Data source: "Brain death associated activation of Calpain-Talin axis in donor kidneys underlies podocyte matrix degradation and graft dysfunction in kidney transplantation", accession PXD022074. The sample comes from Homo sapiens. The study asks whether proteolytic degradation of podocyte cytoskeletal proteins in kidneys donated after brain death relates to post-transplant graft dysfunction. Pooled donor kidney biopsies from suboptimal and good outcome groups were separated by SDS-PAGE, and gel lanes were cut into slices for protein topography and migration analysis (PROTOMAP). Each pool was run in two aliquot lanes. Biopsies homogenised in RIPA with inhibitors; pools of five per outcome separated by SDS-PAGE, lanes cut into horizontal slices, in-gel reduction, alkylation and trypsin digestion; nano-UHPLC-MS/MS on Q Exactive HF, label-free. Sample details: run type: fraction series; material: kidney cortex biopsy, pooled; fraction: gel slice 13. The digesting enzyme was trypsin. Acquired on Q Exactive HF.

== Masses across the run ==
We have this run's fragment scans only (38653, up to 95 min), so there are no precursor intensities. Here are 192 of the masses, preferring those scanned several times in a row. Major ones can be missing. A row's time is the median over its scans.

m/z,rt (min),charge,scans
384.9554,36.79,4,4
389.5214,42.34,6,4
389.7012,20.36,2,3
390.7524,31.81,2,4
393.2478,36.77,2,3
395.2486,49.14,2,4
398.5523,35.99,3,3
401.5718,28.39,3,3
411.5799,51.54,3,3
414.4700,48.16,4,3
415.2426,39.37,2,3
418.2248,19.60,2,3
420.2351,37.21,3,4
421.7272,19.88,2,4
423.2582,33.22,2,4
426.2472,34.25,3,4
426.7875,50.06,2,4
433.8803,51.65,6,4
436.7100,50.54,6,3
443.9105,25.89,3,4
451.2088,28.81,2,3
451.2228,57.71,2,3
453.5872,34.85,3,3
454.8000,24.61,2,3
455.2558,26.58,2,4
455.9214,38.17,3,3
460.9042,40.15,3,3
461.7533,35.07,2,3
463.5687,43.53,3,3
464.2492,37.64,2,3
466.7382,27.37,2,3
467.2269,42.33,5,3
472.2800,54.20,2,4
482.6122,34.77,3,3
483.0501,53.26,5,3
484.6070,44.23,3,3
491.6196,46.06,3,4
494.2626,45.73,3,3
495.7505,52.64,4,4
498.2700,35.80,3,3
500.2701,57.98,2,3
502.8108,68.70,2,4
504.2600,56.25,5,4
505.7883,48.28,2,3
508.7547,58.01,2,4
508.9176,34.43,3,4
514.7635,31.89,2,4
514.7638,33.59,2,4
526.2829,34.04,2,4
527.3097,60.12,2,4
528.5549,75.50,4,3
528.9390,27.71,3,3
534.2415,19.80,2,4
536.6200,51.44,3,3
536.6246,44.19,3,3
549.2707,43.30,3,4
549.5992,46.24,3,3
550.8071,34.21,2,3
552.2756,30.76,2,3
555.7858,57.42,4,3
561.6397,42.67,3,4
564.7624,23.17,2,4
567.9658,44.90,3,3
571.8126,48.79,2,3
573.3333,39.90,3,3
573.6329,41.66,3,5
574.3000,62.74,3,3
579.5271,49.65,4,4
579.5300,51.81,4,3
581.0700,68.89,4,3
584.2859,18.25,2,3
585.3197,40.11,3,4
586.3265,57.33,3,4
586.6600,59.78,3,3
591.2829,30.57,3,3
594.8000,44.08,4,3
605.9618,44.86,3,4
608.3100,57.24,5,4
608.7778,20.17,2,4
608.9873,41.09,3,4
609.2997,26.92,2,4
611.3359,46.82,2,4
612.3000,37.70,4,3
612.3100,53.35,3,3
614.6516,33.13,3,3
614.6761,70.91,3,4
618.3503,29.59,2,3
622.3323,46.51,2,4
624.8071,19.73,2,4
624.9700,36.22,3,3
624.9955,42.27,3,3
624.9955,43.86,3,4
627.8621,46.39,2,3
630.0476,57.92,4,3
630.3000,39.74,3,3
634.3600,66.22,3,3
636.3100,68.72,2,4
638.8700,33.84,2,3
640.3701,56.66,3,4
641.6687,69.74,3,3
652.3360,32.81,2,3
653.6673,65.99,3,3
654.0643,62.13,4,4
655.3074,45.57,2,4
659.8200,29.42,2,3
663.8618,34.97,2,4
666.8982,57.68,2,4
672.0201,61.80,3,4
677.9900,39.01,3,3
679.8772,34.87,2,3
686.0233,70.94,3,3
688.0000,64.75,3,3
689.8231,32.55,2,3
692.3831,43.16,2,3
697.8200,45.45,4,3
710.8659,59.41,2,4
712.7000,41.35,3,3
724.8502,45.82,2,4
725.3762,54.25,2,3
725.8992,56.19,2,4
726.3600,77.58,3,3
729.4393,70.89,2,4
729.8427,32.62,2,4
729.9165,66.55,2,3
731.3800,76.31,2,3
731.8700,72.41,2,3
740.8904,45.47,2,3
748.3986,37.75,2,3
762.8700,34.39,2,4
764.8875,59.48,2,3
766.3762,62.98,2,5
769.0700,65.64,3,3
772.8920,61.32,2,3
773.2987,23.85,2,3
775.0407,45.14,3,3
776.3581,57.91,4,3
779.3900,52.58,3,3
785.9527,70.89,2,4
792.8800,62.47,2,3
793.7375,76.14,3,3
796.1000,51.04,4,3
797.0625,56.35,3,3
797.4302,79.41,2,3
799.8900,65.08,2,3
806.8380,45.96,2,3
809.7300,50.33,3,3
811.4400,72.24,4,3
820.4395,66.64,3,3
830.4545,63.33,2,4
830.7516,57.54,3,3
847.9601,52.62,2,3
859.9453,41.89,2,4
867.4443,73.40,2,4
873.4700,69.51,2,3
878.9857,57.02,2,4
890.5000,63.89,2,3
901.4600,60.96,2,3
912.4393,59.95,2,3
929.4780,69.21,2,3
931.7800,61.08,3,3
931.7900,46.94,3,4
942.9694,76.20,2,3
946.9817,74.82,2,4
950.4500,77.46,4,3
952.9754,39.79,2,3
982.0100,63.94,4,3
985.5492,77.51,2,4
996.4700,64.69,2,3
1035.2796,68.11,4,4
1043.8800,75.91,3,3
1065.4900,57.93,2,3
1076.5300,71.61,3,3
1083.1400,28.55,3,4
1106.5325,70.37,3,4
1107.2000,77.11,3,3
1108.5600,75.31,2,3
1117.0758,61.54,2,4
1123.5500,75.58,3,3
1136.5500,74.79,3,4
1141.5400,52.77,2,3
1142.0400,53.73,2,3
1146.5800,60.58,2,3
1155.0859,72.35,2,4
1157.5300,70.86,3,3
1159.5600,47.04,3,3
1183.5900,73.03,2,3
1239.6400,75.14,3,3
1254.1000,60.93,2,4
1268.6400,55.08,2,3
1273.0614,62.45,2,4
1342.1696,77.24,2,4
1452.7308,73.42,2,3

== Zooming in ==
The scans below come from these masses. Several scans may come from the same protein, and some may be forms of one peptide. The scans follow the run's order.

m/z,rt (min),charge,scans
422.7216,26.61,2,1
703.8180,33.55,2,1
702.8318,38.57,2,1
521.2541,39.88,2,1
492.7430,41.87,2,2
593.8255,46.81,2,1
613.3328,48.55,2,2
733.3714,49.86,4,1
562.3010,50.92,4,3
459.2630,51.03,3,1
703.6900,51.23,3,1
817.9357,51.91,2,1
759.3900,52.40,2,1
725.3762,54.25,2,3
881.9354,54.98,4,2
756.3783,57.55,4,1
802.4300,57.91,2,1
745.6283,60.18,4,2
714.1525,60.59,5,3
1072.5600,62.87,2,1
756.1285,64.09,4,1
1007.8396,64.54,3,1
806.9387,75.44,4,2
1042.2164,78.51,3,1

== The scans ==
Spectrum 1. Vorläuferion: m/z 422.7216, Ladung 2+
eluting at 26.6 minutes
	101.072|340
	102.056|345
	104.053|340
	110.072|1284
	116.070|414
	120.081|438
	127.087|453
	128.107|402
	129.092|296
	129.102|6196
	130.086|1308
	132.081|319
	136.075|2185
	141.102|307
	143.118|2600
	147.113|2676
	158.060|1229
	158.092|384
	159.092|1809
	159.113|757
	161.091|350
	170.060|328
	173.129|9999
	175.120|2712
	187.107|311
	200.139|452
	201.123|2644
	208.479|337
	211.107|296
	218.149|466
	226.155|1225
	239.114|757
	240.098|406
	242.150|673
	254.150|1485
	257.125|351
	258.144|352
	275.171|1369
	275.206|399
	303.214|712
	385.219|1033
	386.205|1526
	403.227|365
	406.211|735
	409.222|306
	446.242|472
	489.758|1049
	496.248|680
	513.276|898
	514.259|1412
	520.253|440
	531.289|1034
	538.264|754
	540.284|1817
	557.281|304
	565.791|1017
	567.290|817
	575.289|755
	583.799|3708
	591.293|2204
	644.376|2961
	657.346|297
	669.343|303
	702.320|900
Likeliest peptide: (+26.02)-VQANMGAK (very likely)
Source protein: Methylmalonate-semialdehyde/malonate-semialdehyde dehydrogenase [acylating], mitochondrial (ALDH6A1, Q02252)
Peak identities: {"Imm-Q": 101.072, "Imm-M": 104.053, "y1-H2O": 129.102, "y1-NH3": 130.086, "y1": 147.113, "y2-H2O": 200.139, "y2-NH3": 201.123, "y2": 218.149, "a2": 226.155, "b2": 254.150, "y3-NH3": 258.144, "y3": 275.171, "y4": 406.211, "y5": 520.253, "y6": 591.293, "y7-NH3": 702.320}

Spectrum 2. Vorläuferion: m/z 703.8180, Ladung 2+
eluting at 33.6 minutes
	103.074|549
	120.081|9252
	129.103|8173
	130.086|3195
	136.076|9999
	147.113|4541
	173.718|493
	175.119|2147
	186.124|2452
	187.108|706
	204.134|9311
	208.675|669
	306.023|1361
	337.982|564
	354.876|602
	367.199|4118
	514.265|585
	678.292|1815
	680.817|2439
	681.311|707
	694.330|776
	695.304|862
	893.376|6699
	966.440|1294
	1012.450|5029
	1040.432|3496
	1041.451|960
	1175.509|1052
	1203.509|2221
Likeliest peptide: (+27.99)-SSFRGDTNFYGK (long shot) or S(+27.99)SFRGDTNFYGK (long shot) or SS(+27.99)FRGDTNFYGK (long shot)
Source protein: Methylmalonate-semialdehyde/malonate-semialdehyde dehydrogenase [acylating], mitochondrial (ALDH6A1, Q02252), if the peptide is right
Peak identities (best match): {"Imm-F": 120.081, "y1-H2O": 129.103, "y1-NH3": 130.086, "Imm-Y": 136.076, "y1": 147.113, "y2-H2O": 186.124, "y2-NH3": 187.108, "y2": 204.134, "y3": 367.199, "y4": 514.265, "b6": 678.292, "precursor-NH3++": 695.304, "b8": 893.376, "a10": 1175.509, "b10": 1203.509}

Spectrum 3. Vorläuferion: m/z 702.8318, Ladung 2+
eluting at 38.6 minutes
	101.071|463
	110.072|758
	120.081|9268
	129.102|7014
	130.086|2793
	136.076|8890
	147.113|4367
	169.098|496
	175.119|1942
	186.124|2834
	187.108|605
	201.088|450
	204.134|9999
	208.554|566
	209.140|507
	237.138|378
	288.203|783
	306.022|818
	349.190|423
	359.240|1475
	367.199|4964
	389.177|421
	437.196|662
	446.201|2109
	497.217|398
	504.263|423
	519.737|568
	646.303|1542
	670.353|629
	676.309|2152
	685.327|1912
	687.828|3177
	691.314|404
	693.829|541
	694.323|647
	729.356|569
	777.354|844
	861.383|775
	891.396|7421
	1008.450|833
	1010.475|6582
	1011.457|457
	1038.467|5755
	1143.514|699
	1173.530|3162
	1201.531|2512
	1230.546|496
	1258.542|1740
Likeliest peptide: (+26.02)-SSFRGDTNFYGK (very likely)
Source protein: Methylmalonate-semialdehyde/malonate-semialdehyde dehydrogenase [acylating], mitochondrial (ALDH6A1, Q02252)
Peak identities: {"Imm-F": 120.081, "y1-H2O": 129.102, "y1-NH3": 130.086, "Imm-Y": 136.076, "y1": 147.113, "y2-H2O": 186.124, "y2-NH3": 187.108, "b2": 201.088, "y2": 204.134, "y3-H2O": 349.190, "y3": 367.199, "b7++": 389.177, "b8-H2O++": 437.196, "b8++": 446.201, "b4": 504.263, "b9++": 519.737, "y11++": 646.303, "b6": 676.309, "precursor-H2O++": 693.829, "precursor-NH3++": 694.323, "y6": 729.356, "b7": 777.354, "b8": 891.396, "a9": 1010.475, "b9": 1038.467, "a10": 1173.530, "b10": 1201.531, "b11": 1258.542}

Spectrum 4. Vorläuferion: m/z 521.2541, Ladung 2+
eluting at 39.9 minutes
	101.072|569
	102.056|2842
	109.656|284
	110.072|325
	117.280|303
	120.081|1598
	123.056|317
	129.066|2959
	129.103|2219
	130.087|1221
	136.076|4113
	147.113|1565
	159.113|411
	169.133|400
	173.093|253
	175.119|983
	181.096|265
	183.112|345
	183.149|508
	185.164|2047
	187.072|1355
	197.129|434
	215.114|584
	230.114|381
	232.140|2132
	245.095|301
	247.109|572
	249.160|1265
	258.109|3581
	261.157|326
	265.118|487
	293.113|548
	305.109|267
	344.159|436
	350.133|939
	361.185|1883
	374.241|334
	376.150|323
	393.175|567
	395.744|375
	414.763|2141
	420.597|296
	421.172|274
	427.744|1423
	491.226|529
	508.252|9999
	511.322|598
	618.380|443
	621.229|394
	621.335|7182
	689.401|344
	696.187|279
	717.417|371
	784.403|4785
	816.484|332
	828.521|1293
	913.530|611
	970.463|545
Likeliest peptide: AGEYIFE(+57.02)R (toss-up)
Source protein: Methylmalonate-semialdehyde/malonate-semialdehyde dehydrogenase [acylating], mitochondrial (ALDH6A1, Q02252), if the peptide is right
Peak identities: {"a2": 101.072, "Imm-E": 102.056, "Imm-F": 120.081, "b2": 129.066, "Imm-Y": 136.076, "y1": 175.119, "int(GE)": 187.072, "a3": 230.114, "b3": 258.109, "int(EY-CO)": 265.118, "int(EY)": 293.113, "y2-NH3": 344.159, "int(GEY)": 350.133, "y2": 361.185, "a4": 393.175, "b4": 421.172, "y3-NH3": 491.226, "y3": 508.252, "y4": 621.335, "y5": 784.403, "y7": 970.463}

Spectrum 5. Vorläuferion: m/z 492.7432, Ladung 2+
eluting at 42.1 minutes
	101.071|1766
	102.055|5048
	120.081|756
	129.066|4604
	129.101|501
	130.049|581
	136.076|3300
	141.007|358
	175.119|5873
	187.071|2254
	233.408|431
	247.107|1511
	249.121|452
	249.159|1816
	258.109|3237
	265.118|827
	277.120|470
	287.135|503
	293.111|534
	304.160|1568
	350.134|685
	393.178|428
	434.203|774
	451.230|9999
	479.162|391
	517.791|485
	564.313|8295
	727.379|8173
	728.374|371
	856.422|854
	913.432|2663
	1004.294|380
Likeliest peptide: AGEYIFER (near certain)
Source protein: Methylmalonate-semialdehyde/malonate-semialdehyde dehydrogenase [acylating], mitochondrial (ALDH6A1, Q02252)
Peak identities: {"a2": 101.071, "Imm-E": 102.055, "Imm-F": 120.081, "b2": 129.066, "Imm-Y": 136.076, "y1": 175.119, "int(GE)": 187.071, "int(FE-CO)": 249.121, "b3": 258.109, "int(EY-CO)": 265.118, "int(FE)": 277.120, "y2-NH3": 287.135, "int(EY)": 293.111, "y2": 304.160, "int(GEY)": 350.134, "y3-NH3": 434.203, "y3": 451.230, "y4": 564.313, "y5": 727.379, "y6": 856.422, "y7": 913.432}

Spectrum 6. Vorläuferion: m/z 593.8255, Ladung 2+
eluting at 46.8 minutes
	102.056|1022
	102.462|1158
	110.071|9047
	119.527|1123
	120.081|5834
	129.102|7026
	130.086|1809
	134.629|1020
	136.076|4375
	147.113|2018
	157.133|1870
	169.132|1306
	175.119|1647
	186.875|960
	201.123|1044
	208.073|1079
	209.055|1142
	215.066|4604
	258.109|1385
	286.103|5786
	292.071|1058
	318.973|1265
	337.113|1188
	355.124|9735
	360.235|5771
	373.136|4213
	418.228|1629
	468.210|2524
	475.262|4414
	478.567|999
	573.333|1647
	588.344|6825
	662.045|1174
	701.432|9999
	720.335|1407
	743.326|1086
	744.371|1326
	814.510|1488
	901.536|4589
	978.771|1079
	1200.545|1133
Likeliest peptide: (+27.99)-EGASILLDGRK (very likely)
Source protein: Methylmalonate-semialdehyde/malonate-semialdehyde dehydrogenase [acylating], mitochondrial (ALDH6A1, Q02252)
Peak identities: {"Imm-E": 102.056, "y1-H2O": 129.102, "y1-NH3": 130.086, "y1": 147.113, "int(SI)": 201.123, "b2": 215.066, "a3": 258.109, "b3": 286.103, "b4-H2O": 355.124, "y3": 360.235, "b4": 373.136, "b5-H2O": 468.210, "y4": 475.262, "y5": 588.344, "y6": 701.432, "y7": 814.510, "y8": 901.536}

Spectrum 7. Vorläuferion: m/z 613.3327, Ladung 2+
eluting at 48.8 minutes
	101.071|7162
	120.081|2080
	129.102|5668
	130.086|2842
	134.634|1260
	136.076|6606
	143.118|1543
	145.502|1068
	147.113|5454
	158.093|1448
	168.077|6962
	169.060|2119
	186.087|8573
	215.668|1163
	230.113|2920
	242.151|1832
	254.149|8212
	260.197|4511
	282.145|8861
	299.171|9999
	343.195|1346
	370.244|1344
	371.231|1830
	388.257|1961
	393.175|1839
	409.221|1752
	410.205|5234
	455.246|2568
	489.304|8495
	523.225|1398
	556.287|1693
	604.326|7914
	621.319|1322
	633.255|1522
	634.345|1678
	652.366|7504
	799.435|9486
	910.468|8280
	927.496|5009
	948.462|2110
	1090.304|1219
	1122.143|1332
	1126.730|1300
Likeliest peptide: QGIQFYTQLK (near certain)
Source protein: Methylmalonate-semialdehyde/malonate-semialdehyde dehydrogenase [acylating], mitochondrial (ALDH6A1, Q02252)
Peak identities: {"a1": 101.071, "Imm-F": 120.081, "y1-H2O": 129.102, "y1-NH3": 130.086, "Imm-Y": 136.076, "y1": 147.113, "a2": 158.093, "b2-H2O": 168.077, "b2-NH3": 169.060, "b2": 186.087, "int(TQ)": 230.113, "int(IQ)": 242.151, "y2": 260.197, "b3-NH3": 282.145, "b3": 299.171, "int(TQL)": 343.195, "y3-H2O": 370.244, "y3-NH3": 371.231, "y3": 388.257, "int(YTQ)": 393.175, "b4-H2O": 409.221, "b4-NH3": 410.205, "y7-H2O++": 455.246, "y4": 489.304, "b5-H2O": 556.287, "precursor-H2O++": 604.326, "y5": 652.366, "y6": 799.435, "y7-NH3": 910.468, "y7": 927.496, "b8-H2O": 948.462}

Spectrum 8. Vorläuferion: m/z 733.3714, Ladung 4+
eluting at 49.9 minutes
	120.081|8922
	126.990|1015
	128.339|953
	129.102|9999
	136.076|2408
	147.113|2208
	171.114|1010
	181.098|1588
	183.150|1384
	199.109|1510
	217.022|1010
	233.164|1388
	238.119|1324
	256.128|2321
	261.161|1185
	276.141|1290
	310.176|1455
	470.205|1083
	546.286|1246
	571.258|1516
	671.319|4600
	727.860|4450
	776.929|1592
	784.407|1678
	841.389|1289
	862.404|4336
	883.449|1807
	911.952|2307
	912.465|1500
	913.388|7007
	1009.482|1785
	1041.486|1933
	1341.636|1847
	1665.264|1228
Likeliest peptide: VKGYENGNFVGPTIISNVKPNMTC(+57.02)YK (near certain)
Source protein: Methylmalonate-semialdehyde/malonate-semialdehyde dehydrogenase [acylating], mitochondrial (ALDH6A1, Q02252)
Peak identities: {"Imm-F": 120.081, "y1-H2O": 129.102, "Imm-Y": 136.076, "y1": 147.113, "int(PT-CO)": 171.114, "int(PT-H2O)": 181.098, "int(PT)": 199.109, "int(GPT-H2O)": 238.119, "int(GPT)": 256.128, "y2": 310.176, "y3": 470.205, "y4": 571.258, "y11++": 671.319, "y12++": 727.860, "y13++": 784.407, "b8": 862.404, "y15++": 883.449, "y16++": 911.952, "y7": 913.388, "b9": 1009.482, "y8": 1041.486, "y11": 1341.636}

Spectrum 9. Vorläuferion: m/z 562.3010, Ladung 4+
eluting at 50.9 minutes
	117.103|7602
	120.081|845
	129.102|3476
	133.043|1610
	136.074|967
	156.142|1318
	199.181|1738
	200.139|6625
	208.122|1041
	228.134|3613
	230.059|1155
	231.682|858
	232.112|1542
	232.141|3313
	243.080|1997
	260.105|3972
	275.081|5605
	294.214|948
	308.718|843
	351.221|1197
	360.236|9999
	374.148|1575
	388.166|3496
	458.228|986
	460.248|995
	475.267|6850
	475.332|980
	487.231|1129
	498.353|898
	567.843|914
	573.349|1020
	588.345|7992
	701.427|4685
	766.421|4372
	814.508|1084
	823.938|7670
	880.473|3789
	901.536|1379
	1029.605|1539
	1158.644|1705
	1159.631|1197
Relative to scan 6, the neutral mass is about 1059.54 Da heavier. Shared peaks include scan 6's y3, y4, y5, y6, y7 and y8.
Likeliest peptide: VC(+57.02)NLIDSGTKEGASILLDGRK (near certain)
Source protein: Methylmalonate-semialdehyde/malonate-semialdehyde dehydrogenase [acylating], mitochondrial (ALDH6A1, Q02252)
Peak identities: {"y1-H2O": 129.102, "Imm-C(cam)": 133.043, "int(NL-CO)": 200.139, "int(NL)": 228.134, "a2": 232.112, "b2": 260.105, "int(C(+57.02)N)": 275.081, "y6++": 351.221, "y3": 360.236, "b3": 374.148, "int(C(+57.02)NL)": 388.166, "y4-NH3": 458.228, "y4": 475.267, "b4": 487.231, "y5": 588.345, "y6": 701.427, "y15++": 766.421, "y7": 814.508, "y16++": 823.938, "y17++": 880.473, "y8": 901.536, "y10": 1029.605, "y11": 1158.644}

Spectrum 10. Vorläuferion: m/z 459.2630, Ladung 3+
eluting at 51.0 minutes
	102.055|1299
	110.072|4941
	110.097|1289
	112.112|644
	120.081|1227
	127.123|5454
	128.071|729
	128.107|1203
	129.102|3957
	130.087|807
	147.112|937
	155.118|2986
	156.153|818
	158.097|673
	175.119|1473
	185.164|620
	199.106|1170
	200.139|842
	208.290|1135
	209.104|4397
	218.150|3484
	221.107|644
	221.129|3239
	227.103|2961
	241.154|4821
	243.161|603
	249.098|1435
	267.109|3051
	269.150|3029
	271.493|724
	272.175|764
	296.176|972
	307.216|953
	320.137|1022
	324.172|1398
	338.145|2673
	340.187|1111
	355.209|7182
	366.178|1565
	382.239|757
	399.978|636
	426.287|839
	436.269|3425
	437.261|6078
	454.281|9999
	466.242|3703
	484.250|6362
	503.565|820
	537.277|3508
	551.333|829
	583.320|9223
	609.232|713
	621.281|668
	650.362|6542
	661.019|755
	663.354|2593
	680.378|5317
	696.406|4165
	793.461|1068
Likeliest peptide: (+26.02)-KWLPELVEHAK (very likely)
Source protein: Methylmalonate-semialdehyde/malonate-semialdehyde dehydrogenase [acylating], mitochondrial (ALDH6A1, Q02252)
Peak identities: {"Imm-E": 102.055, "Imm-H": 110.072, "a1": 127.123, "y1-H2O": 129.102, "y1-NH3": 130.087, "y1": 147.112, "b1": 155.118, "int(PE-CO)": 199.106, "y2-H2O": 200.139, "int(HA)": 209.104, "y2": 218.150, "int(PE)": 227.103, "int(EH-H2O)": 249.098, "int(EH)": 267.109, "int(EHA-H2O)": 320.137, "b2-NH3": 324.172, "int(EHA)": 338.145, "int(LPE)": 340.187, "y3": 355.209, "int(VEH)": 366.178, "a3": 426.287, "b3-H2O": 436.269, "b3": 454.281, "y4-H2O": 466.242, "y4": 484.250, "b4": 551.333, "y5": 583.320, "b5-NH3": 663.354, "b5": 680.378, "y6": 696.406, "b6": 793.461}

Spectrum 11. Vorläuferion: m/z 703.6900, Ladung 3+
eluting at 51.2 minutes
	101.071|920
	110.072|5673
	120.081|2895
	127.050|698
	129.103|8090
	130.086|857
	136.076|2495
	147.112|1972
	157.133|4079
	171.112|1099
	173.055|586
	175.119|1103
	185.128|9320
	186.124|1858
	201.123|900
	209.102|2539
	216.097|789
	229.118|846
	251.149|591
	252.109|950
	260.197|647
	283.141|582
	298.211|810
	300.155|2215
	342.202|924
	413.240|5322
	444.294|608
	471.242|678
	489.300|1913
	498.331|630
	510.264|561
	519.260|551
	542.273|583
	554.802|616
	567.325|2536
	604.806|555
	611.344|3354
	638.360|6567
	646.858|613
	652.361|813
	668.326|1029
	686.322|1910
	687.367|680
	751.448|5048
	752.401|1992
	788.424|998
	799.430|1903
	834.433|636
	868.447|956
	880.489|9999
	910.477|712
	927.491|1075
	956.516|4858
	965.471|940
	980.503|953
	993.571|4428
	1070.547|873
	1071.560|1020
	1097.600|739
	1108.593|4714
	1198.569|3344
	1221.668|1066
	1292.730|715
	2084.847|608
Likeliest peptide: GDTNFYGKQGIQFYTQLK as its M+1 isotope (very likely)
Source protein: Methylmalonate-semialdehyde/malonate-semialdehyde dehydrogenase [acylating], mitochondrial (ALDH6A1, Q02252)
Peak identities: {"Imm-Q": 101.071, "Imm-F": 120.081, "y1-H2O": 129.103, "y1-NH3": 130.086, "Imm-Y": 136.076, "y1": 147.112, "b2": 173.055, "y2": 260.197, "y4": 489.300, "y5": 652.361, "y6": 799.430, "y7-NH3": 910.477, "y7": 927.491, "y9": 1097.600}

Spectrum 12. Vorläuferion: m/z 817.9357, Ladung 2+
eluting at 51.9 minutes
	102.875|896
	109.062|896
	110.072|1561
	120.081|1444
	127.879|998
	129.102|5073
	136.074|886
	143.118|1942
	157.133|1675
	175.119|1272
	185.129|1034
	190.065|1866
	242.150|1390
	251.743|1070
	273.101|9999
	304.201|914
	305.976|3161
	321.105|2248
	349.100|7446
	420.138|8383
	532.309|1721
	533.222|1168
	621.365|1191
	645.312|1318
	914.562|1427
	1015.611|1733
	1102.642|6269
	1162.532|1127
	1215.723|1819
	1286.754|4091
Likeliest peptide: C(+57.02)M(+57.02)ALSTAVLVGEAKK (long shot) or (+57.02)-C(+57.02)MALSTAVLVGEAKK (long shot)
Source protein: Methylmalonate-semialdehyde/malonate-semialdehyde dehydrogenase [acylating], mitochondrial (ALDH6A1, Q02252), if the peptide is right
Peak identities (best match): {"y1-H2O": 129.102, "int(AL-CO)": 157.133, "int(AL)": 185.129, "a2": 321.105, "b2": 349.100, "b3": 420.138, "y5": 532.309, "b4": 533.222, "y9": 914.562, "y10": 1015.611, "y11": 1102.642, "y12": 1215.723, "y13": 1286.754}

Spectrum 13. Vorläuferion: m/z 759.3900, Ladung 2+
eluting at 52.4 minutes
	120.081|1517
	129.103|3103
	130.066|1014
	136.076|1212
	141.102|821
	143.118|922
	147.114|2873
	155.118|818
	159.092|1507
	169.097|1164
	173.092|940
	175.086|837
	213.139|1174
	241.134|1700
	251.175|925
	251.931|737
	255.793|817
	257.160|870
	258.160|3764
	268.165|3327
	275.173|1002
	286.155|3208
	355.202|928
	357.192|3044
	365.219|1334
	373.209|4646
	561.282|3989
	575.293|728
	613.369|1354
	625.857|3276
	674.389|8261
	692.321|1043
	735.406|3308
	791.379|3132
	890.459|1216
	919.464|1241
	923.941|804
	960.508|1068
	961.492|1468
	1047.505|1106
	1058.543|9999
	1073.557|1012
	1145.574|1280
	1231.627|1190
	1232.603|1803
Likeliest peptide: ATLSSPAVVMPTMGR (near certain)
Source protein: Methylmalonate-semialdehyde/malonate-semialdehyde dehydrogenase [acylating], mitochondrial (ALDH6A1, Q02252)
Peak identities: {"b2": 173.092, "b3-H2O": 268.165, "b4-H2O": 355.202, "b4": 373.209, "y5": 561.282, "y6": 692.321, "y7": 791.379, "y8": 890.459, "y9": 961.492, "y10": 1058.543, "y11": 1145.574, "y12": 1232.603}

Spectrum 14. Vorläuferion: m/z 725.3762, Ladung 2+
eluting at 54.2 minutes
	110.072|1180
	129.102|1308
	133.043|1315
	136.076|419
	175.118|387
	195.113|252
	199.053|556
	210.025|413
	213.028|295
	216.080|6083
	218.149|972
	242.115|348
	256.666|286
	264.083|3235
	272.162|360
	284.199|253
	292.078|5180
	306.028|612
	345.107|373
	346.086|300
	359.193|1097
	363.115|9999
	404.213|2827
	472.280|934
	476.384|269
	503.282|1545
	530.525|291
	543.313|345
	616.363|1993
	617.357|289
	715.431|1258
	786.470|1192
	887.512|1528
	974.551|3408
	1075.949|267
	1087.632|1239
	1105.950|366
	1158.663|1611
Likeliest peptide: C(+57.02)MALSTAVLVGEAK (near certain)
Source protein: Methylmalonate-semialdehyde/malonate-semialdehyde dehydrogenase [acylating], mitochondrial (ALDH6A1, Q02252)
Peak identities: {"y1-H2O": 129.102, "a1": 133.043, "y2": 218.149, "a2": 264.083, "int(ALS)": 272.162, "b2": 292.078, "b3-H2O": 345.107, "int(STAV)": 359.193, "b3": 363.115, "y4": 404.213, "y5": 503.282, "y6": 616.363, "y7": 715.431, "y8": 786.470, "y9": 887.512, "y10": 974.551, "y11": 1087.632, "y12": 1158.663}

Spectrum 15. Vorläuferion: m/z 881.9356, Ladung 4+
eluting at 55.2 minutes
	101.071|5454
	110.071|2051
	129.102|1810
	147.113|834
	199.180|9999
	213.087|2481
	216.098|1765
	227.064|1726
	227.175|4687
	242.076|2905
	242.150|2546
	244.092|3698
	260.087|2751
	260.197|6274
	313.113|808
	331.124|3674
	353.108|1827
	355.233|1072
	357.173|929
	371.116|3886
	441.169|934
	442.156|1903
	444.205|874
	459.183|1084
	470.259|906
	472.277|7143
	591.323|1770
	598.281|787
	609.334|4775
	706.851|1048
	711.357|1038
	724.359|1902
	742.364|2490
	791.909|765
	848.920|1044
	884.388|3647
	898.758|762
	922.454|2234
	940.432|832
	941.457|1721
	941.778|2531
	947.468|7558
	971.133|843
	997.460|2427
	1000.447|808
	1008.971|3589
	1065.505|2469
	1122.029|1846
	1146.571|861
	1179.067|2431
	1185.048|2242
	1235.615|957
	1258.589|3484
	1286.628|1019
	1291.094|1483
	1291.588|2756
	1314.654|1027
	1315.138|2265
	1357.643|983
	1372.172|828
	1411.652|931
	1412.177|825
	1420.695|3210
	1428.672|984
Likeliest peptide: LLQDSGAPDGTLNIIHGQHEAVNFIC(+57.02)DHPDIK (near certain)
Source protein: Methylmalonate-semialdehyde/malonate-semialdehyde dehydrogenase [acylating], mitochondrial (ALDH6A1, Q02252)
Peak identities: {"Imm-Q": 101.071, "Imm-H": 110.071, "y1-H2O": 129.102, "y1": 147.113, "a2": 199.180, "int(PD)": 213.087, "int(SGA)": 216.098, "b2": 227.175, "int(DSG-H2O)": 242.076, "int(LQ)": 242.150, "int(QD)": 244.092, "int(DSG)": 260.087, "y2": 260.197, "int(QDS-H2O)": 313.113, "int(QDS)": 331.124, "b3": 355.233, "int(LQD)": 357.173, "int(LQDS)": 444.205, "b4": 470.259, "y4": 472.277, "y5-H2O": 591.323, "int(PDGTLN)": 598.281, "y5": 609.334, "y6": 724.359, "y7": 884.388, "y16++": 940.432, "y25+++": 947.468, "y26+++": 971.133, "y8": 997.460, "y17-NH3++": 1000.447, "y17++": 1008.971, "y18++": 1065.505, "y20++": 1179.067, "y21++": 1235.615, "y10": 1258.589, "y23++": 1314.654, "y11": 1357.643, "y24++": 1372.172, "y12-NH3": 1411.652, "y25-NH3++": 1412.177, "y25++": 1420.695, "y12": 1428.672}

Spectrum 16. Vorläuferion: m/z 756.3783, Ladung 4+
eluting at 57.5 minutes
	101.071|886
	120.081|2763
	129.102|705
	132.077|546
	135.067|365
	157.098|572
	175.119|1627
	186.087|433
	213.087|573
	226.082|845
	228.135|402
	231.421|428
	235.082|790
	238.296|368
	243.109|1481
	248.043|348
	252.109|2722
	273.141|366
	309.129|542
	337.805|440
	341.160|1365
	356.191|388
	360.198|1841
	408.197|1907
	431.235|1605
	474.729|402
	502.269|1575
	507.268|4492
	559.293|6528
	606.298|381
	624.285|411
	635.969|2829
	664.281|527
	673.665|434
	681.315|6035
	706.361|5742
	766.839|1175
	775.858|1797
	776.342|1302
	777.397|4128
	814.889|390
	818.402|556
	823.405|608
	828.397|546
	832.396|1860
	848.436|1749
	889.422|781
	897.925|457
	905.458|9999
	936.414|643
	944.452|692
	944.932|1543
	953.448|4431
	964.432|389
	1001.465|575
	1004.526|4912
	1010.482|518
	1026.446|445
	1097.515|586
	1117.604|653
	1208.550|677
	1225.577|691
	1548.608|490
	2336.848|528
Likeliest peptide: not identified

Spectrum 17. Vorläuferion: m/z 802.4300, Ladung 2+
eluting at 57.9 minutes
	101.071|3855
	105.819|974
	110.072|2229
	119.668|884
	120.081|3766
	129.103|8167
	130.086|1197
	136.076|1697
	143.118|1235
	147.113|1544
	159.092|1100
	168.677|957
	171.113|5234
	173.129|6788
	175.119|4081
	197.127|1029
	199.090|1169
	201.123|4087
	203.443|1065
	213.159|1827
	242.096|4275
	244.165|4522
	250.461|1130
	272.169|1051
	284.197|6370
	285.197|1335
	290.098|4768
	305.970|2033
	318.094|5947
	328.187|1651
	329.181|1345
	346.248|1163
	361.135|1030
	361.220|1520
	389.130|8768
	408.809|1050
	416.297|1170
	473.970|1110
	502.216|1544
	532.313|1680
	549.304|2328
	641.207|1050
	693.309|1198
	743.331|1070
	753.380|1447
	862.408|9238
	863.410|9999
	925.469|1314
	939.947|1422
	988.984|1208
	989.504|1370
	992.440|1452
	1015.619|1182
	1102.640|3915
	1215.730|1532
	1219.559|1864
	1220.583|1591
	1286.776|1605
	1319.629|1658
Likeliest peptide: (+26.02)-C(+57.02)MALSTAVLVGEAKK (very likely)
Source protein: Methylmalonate-semialdehyde/malonate-semialdehyde dehydrogenase [acylating], mitochondrial (ALDH6A1, Q02252)
Peak identities: {"y1-H2O": 129.103, "y1-NH3": 130.086, "y1": 147.113, "int(AVL)": 284.197, "a2": 290.098, "b2": 318.094, "int(EAK)": 329.181, "y3": 346.248, "a3": 361.135, "b3": 389.130, "b4": 502.216, "y5": 532.313, "b7-H2O": 743.331, "y10": 1015.619, "y11": 1102.640, "y12": 1215.730, "y13": 1286.776}

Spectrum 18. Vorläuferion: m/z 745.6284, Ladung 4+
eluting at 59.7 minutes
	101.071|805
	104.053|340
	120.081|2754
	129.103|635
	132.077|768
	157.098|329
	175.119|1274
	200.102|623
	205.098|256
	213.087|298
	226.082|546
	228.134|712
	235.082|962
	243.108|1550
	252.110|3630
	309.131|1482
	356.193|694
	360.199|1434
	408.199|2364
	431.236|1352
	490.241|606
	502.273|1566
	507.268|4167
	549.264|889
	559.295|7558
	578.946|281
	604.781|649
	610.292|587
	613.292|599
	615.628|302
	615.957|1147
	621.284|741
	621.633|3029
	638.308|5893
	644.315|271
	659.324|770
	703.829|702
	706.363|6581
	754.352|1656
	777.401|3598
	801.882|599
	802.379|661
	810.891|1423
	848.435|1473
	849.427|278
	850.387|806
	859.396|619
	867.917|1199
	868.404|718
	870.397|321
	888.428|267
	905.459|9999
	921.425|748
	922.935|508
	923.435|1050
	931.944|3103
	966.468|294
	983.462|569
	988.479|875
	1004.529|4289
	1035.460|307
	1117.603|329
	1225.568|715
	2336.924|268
Likeliest peptide: NHGVVMPDANKENTLNQLVGAAFGAAGQR (near certain)
Source protein: Methylmalonate-semialdehyde/malonate-semialdehyde dehydrogenase [acylating], mitochondrial (ALDH6A1, Q02252)
Peak identities: {"Imm-Q": 101.071, "Imm-M": 104.053, "Imm-F": 120.081, "int(GV-CO)": 129.103, "int(GV)": 157.098, "y1": 175.119, "int(GAA)": 200.102, "int(FG)": 205.098, "int(PD)": 213.087, "int(LN)": 228.134, "b2-NH3": 235.082, "int(NQ)": 243.108, "b2": 252.110, "b3": 309.131, "int(LNQ)": 356.193, "y3": 360.199, "b4": 408.199, "y4": 431.236, "b5-NH3": 490.241, "y5": 502.273, "b5": 507.268, "y6": 559.295, "b16+++": 578.946, "b6-NH3": 621.284, "b17+++": 621.633, "b6": 638.308, "b18+++": 659.324, "b13++": 703.829, "y7": 706.363, "b14++": 754.352, "y8": 777.401, "b15-H2O++": 801.882, "b15-NH3++": 802.379, "b15++": 810.891, "y9": 848.435, "b8": 850.387, "b16-NH3++": 859.396, "b16++": 867.917, "y10-NH3": 888.428, "y10": 905.459, "b9": 921.425, "b17-H2O++": 922.935, "b17-NH3++": 923.435, "b17++": 931.944, "b18++": 988.479, "y11": 1004.529, "b10": 1035.460, "y12": 1117.603}

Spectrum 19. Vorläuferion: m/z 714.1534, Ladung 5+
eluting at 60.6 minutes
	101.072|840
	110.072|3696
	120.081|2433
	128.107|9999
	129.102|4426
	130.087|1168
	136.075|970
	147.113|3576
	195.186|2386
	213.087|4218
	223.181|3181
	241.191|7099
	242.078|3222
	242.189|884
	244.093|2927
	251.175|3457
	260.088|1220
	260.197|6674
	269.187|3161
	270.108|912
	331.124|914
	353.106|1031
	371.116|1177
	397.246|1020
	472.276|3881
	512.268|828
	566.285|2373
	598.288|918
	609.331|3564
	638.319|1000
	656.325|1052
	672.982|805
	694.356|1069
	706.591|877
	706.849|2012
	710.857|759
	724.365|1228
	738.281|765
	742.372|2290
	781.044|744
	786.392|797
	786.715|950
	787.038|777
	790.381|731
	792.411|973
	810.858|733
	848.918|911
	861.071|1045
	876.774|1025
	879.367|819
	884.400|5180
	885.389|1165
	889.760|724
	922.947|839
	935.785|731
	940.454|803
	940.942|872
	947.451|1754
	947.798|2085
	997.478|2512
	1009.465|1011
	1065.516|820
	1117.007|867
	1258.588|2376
Compared with scan 15, the neutral mass is about 42.02 Da heavier. Recurring here: scan 15's y4, y5, y6, y7, y8, y10, y18++ and y25+++. Shifted by that mass: that scan's b2 to 269.187, b3 to 397.246, b4 to 512.268.
Likeliest peptide: (+42.01)-LLQDSGAPDGTLNIIHGQHEAVNFIC(+57.02)DHPDIK (very likely)
Source protein: Methylmalonate-semialdehyde/malonate-semialdehyde dehydrogenase [acylating], mitochondrial (ALDH6A1, Q02252)
Peak identities: {"Imm-Q": 101.072, "Imm-H": 110.072, "Imm-F": 120.081, "a1": 128.107, "y1-H2O": 129.102, "y1-NH3": 130.087, "y1": 147.113, "int(PD)": 213.087, "a2": 241.191, "int(DSG-H2O)": 242.078, "int(QD)": 244.093, "b2-H2O": 251.175, "int(DSG)": 260.088, "y2": 260.197, "b2": 269.187, "int(PDG)": 270.108, "int(QDS)": 331.124, "b3": 397.246, "y4": 472.276, "b4": 512.268, "int(PDGTLN)": 598.288, "y5": 609.331, "b6-H2O": 638.319, "b6": 656.325, "y17+++": 672.982, "y6": 724.365, "y20+++": 786.392, "y23+++": 876.774, "y7": 884.400, "y16++": 940.454, "y25+++": 947.451, "y8": 997.478, "y18++": 1065.516, "y10": 1258.588}

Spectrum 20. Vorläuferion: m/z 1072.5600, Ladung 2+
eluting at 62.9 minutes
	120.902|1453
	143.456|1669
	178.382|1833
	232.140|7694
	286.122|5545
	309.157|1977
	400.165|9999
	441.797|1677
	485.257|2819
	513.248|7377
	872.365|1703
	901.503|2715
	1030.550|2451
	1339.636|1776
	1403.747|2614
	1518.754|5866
Likeliest peptide: (+26.02)-VC(+57.02)NLIDSGTKEGASILLDGR (toss-up)
Source protein: Methylmalonate-semialdehyde/malonate-semialdehyde dehydrogenase [acylating], mitochondrial (ALDH6A1, Q02252), if the peptide is right
Peak identities: {"y2": 232.140, "b2": 286.122, "b3": 400.165, "a4": 485.257, "b4": 513.248, "y9": 901.503, "y10": 1030.550, "y14": 1403.747}

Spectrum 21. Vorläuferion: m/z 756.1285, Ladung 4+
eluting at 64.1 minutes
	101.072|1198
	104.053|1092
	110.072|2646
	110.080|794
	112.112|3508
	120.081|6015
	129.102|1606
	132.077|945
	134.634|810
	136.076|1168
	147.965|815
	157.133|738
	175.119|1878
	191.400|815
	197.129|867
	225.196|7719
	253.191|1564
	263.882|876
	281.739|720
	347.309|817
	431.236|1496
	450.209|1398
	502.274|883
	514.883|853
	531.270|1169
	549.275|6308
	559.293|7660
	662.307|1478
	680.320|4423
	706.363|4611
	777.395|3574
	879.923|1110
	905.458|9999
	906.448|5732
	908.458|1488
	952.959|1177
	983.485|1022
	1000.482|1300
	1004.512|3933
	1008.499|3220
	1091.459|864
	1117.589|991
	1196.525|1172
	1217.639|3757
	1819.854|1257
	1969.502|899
Likeliest peptide: (+42.01)-NHGVVMPDANKENTLNQLVGAAFGAAGQR (toss-up)
Source protein: Methylmalonate-semialdehyde/malonate-semialdehyde dehydrogenase [acylating], mitochondrial (ALDH6A1, Q02252), if the peptide is right
Peak identities: {"Imm-Q": 101.072, "Imm-M": 104.053, "Imm-H": 110.072, "Imm-F": 120.081, "y1": 175.119, "y4": 431.236, "b4": 450.209, "y5": 502.274, "b5-H2O": 531.270, "b5": 549.275, "y6": 559.293, "b6-H2O": 662.307, "b6": 680.320, "y7": 706.363, "y8": 777.395, "b16-H2O++": 879.923, "y10": 905.458, "b17++": 952.959, "b18-H2O++": 1000.482, "y11": 1004.512}

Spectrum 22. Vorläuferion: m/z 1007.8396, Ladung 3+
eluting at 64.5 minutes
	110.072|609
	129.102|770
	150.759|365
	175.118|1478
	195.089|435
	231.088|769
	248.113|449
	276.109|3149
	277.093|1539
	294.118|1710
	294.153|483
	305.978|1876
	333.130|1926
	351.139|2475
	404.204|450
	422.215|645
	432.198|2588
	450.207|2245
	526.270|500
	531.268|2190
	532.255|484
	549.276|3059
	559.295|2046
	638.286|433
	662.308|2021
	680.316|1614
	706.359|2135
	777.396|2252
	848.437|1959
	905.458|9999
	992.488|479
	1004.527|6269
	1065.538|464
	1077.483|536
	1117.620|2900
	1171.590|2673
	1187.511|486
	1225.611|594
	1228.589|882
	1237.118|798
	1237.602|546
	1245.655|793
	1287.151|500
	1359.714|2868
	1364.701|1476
Compared with scan 18, the neutral mass is about 42.01 Da heavier. Recurring here: scan 18's y1, y6, y7, y8, y9, y10, y11 and y12. Shifted by that mass: scan 18's b2 to 294.118, b3 to 351.139, b4 to 450.207, b5 to 549.276, b6 to 680.316.
Likeliest peptide: (+42.01)-NHGVVMPDANKENTLNQLVGAAFGAAGQR (very likely)
Source protein: Methylmalonate-semialdehyde/malonate-semialdehyde dehydrogenase [acylating], mitochondrial (ALDH6A1, Q02252)
Peak identities: {"Imm-H": 110.072, "y1": 175.118, "int(HG)": 195.089, "b2-H2O": 276.109, "b2-NH3": 277.093, "b2": 294.118, "int(HGV)": 294.153, "b3-H2O": 333.130, "b3": 351.139, "a4": 422.215, "b4-H2O": 432.198, "b4": 450.207, "b5-H2O": 531.268, "b5-NH3": 532.255, "b5": 549.276, "y6": 559.295, "b6-H2O": 662.308, "b6": 680.316, "y7": 706.359, "y8": 777.396, "y9": 848.437, "y10": 905.458, "y11": 1004.527, "y21++": 1065.538, "b10": 1077.483, "y12": 1117.620, "y23++": 1171.590, "y24-NH3++": 1228.589, "y24++": 1237.118, "y13": 1245.655, "b25-H2O++": 1287.151, "y14": 1359.714, "y27++": 1364.701}

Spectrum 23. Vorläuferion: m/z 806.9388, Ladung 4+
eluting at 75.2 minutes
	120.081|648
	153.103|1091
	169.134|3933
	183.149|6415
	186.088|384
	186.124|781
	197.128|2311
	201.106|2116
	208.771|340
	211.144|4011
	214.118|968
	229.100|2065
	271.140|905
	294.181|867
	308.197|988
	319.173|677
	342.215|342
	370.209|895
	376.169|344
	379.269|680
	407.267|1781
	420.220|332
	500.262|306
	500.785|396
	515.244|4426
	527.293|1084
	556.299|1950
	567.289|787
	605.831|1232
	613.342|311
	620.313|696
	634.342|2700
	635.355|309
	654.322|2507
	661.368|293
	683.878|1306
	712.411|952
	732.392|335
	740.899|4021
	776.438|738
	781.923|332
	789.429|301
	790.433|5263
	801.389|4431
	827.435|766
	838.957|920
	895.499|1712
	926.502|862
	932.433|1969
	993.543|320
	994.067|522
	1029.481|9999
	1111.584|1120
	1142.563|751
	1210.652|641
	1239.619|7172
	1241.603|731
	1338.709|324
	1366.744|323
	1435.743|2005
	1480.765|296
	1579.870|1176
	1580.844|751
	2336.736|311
Likeliest peptide: KYAHLVDVGQVGVNVPIPVPLPMFSFTGSR (near certain)
Source protein: Methylmalonate-semialdehyde/malonate-semialdehyde dehydrogenase [acylating], mitochondrial (ALDH6A1, Q02252)
Peak identities: {"Imm-F": 120.081, "int(VP-CO)": 169.134, "int(PI-CO)": 183.149, "int(GQ)": 186.088, "int(VN-CO)": 186.124, "int(VP)": 197.128, "int(PM-CO)": 201.106, "int(PI)": 211.144, "int(VN)": 214.118, "int(PM)": 229.100, "int(GVN)": 271.140, "int(PVP)": 294.181, "int(PIP)": 308.197, "y3": 319.173, "int(VGVN)": 370.209, "int(PMF)": 376.169, "int(VPIP)": 407.267, "y4": 420.220, "b4": 500.262, "y9++": 515.244, "b15+++": 527.293, "b10++": 556.299, "y5": 567.289, "b11++": 605.831, "b5": 613.342, "y11++": 620.313, "b12++": 634.342, "int(PVPLPM)": 635.355, "y6": 654.322, "b13++": 683.878, "b6": 712.411, "b14-NH3++": 732.392, "b14++": 740.899, "b15-NH3++": 781.923, "b15++": 790.433, "y7": 801.389, "b7": 827.435, "b16++": 838.957, "b17++": 895.499, "b8": 926.502, "y8": 932.433, "y9": 1029.481, "b10": 1111.584, "y10": 1142.563, "b11": 1210.652, "y11": 1239.619, "b13": 1366.744, "y13": 1435.743, "b15": 1579.870}

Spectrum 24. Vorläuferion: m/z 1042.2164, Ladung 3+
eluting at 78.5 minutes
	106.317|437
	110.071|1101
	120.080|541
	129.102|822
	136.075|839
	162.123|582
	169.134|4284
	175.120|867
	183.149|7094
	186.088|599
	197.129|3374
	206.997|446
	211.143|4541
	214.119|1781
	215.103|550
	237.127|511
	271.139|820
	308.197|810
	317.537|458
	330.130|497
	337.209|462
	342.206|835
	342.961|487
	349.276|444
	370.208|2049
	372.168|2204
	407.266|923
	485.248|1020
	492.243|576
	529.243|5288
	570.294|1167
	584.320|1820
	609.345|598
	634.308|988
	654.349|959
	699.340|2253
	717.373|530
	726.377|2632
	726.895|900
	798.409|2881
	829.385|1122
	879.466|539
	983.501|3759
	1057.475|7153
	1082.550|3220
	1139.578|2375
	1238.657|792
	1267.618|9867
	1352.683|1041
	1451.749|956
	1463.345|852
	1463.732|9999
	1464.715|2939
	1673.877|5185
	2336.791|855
Likeliest peptide: YAHLVDVGQVGVNVPIPVPLPMFS(+27.99)FTGSR (long shot) or YAHLVDVGQVGVNVPIPVPLPMFSFTGS(+27.99)R (long shot) or YAHLVDVGQVGVNVPIPVPLPMFSFT(+27.99)GSR (long shot)
Source protein: Methylmalonate-semialdehyde/malonate-semialdehyde dehydrogenase [acylating], mitochondrial (ALDH6A1, Q02252)
Peak identities (best match): {"Imm-H": 110.071, "Imm-F": 120.080, "Imm-Y": 136.075, "int(VP-CO)": 169.134, "y1": 175.120, "int(PI-CO)": 183.149, "int(GQ)": 186.088, "int(VP)": 197.129, "int(PI)": 211.143, "int(VN)": 214.119, "int(VD)": 215.103, "int(GVN)": 271.139, "int(PIP)": 308.197, "int(VGVN)": 370.208, "b3": 372.168, "int(VPIP)": 407.266, "b4": 485.248, "b9++": 492.243, "y9++": 529.243, "b11++": 570.294, "b5": 584.320, "y11++": 634.308, "b6": 699.340, "b14-H2O++": 717.373, "b14++": 726.377, "b7": 798.409, "y7": 829.385, "b9": 983.501, "y9": 1057.475, "b10": 1082.550, "b11": 1139.578, "b12": 1238.657, "y11": 1267.618, "b13": 1352.683, "b14": 1451.749, "y13": 1463.732, "y15": 1673.877}

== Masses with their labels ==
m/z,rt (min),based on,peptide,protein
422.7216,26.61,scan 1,(+26.02)-VQANMGAK,ALDH6A1
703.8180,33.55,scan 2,(+27.99)-SSFRGDTNFYGK (only a guess),"ALDH6A1, if the peptide is right"
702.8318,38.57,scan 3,(+26.02)-SSFRGDTNFYGK,ALDH6A1
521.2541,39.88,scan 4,AGEYIFE(+57.02)R (only a guess),"ALDH6A1, if the peptide is right"
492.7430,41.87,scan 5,AGEYIFER,ALDH6A1
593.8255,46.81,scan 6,(+27.99)-EGASILLDGRK,ALDH6A1
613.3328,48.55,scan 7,QGIQFYTQLK,ALDH6A1
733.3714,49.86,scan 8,VKGYENGNFVGPTIISNVKPNMTC(+57.02)YK,ALDH6A1
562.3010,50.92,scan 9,VC(+57.02)NLIDSGTKEGASILLDGRK,ALDH6A1
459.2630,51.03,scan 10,(+26.02)-KWLPELVEHAK,ALDH6A1
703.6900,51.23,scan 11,GDTNFYGKQGIQFYTQLK as its M+1 isotope,ALDH6A1
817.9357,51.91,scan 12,C(+57.02)M(+57.02)ALSTAVLVGEAKK (only a guess),"ALDH6A1, if the peptide is right"
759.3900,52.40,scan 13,ATLSSPAVVMPTMGR,ALDH6A1
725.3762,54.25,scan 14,C(+57.02)MALSTAVLVGEAK,ALDH6A1
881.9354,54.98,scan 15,LLQDSGAPDGTLNIIHGQHEAVNFIC(+57.02)DHPDIK,ALDH6A1
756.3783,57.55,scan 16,unassigned,-
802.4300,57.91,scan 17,(+26.02)-C(+57.02)MALSTAVLVGEAKK,ALDH6A1
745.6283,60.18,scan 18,NHGVVMPDANKENTLNQLVGAAFGAAGQR,ALDH6A1
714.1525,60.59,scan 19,(+42.01)-LLQDSGAPDGTLNIIHGQHEAVNFIC(+57.02)DHPDIK,ALDH6A1
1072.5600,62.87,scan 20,(+26.02)-VC(+57.02)NLIDSGTKEGASILLDGR (only a guess),"ALDH6A1, if the peptide is right"
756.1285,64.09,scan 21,(+42.01)-NHGVVMPDANKENTLNQLVGAAFGAAGQR (only a guess),"ALDH6A1, if the peptide is right"
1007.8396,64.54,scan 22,(+42.01)-NHGVVMPDANKENTLNQLVGAAFGAAGQR,ALDH6A1
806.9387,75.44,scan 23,KYAHLVDVGQVGVNVPIPVPLPMFSFTGSR,ALDH6A1
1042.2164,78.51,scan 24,YAHLVDVGQVGVNVPIPVPLPMFS(+27.99)FTGSR (site uncertain),ALDH6A1

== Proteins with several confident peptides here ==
- Scans 1, 3, 5, 6, 7, 8, 9, 10, 11, 13, 14, 15, 17, 18, 19, 22, 23 and 24: 16 peptides of Methylmalonate-semialdehyde/malonate-semialdehyde dehydrogenase [acylating], mitochondrial (ALDH6A1, Q02252). These scans cover residues 224-255, 265-272, 280-341, 367-387, 390-415, 459-510 and 521-535 of its 535 residues. Scans 2, 4, 12, 20 and 21 may belong here too.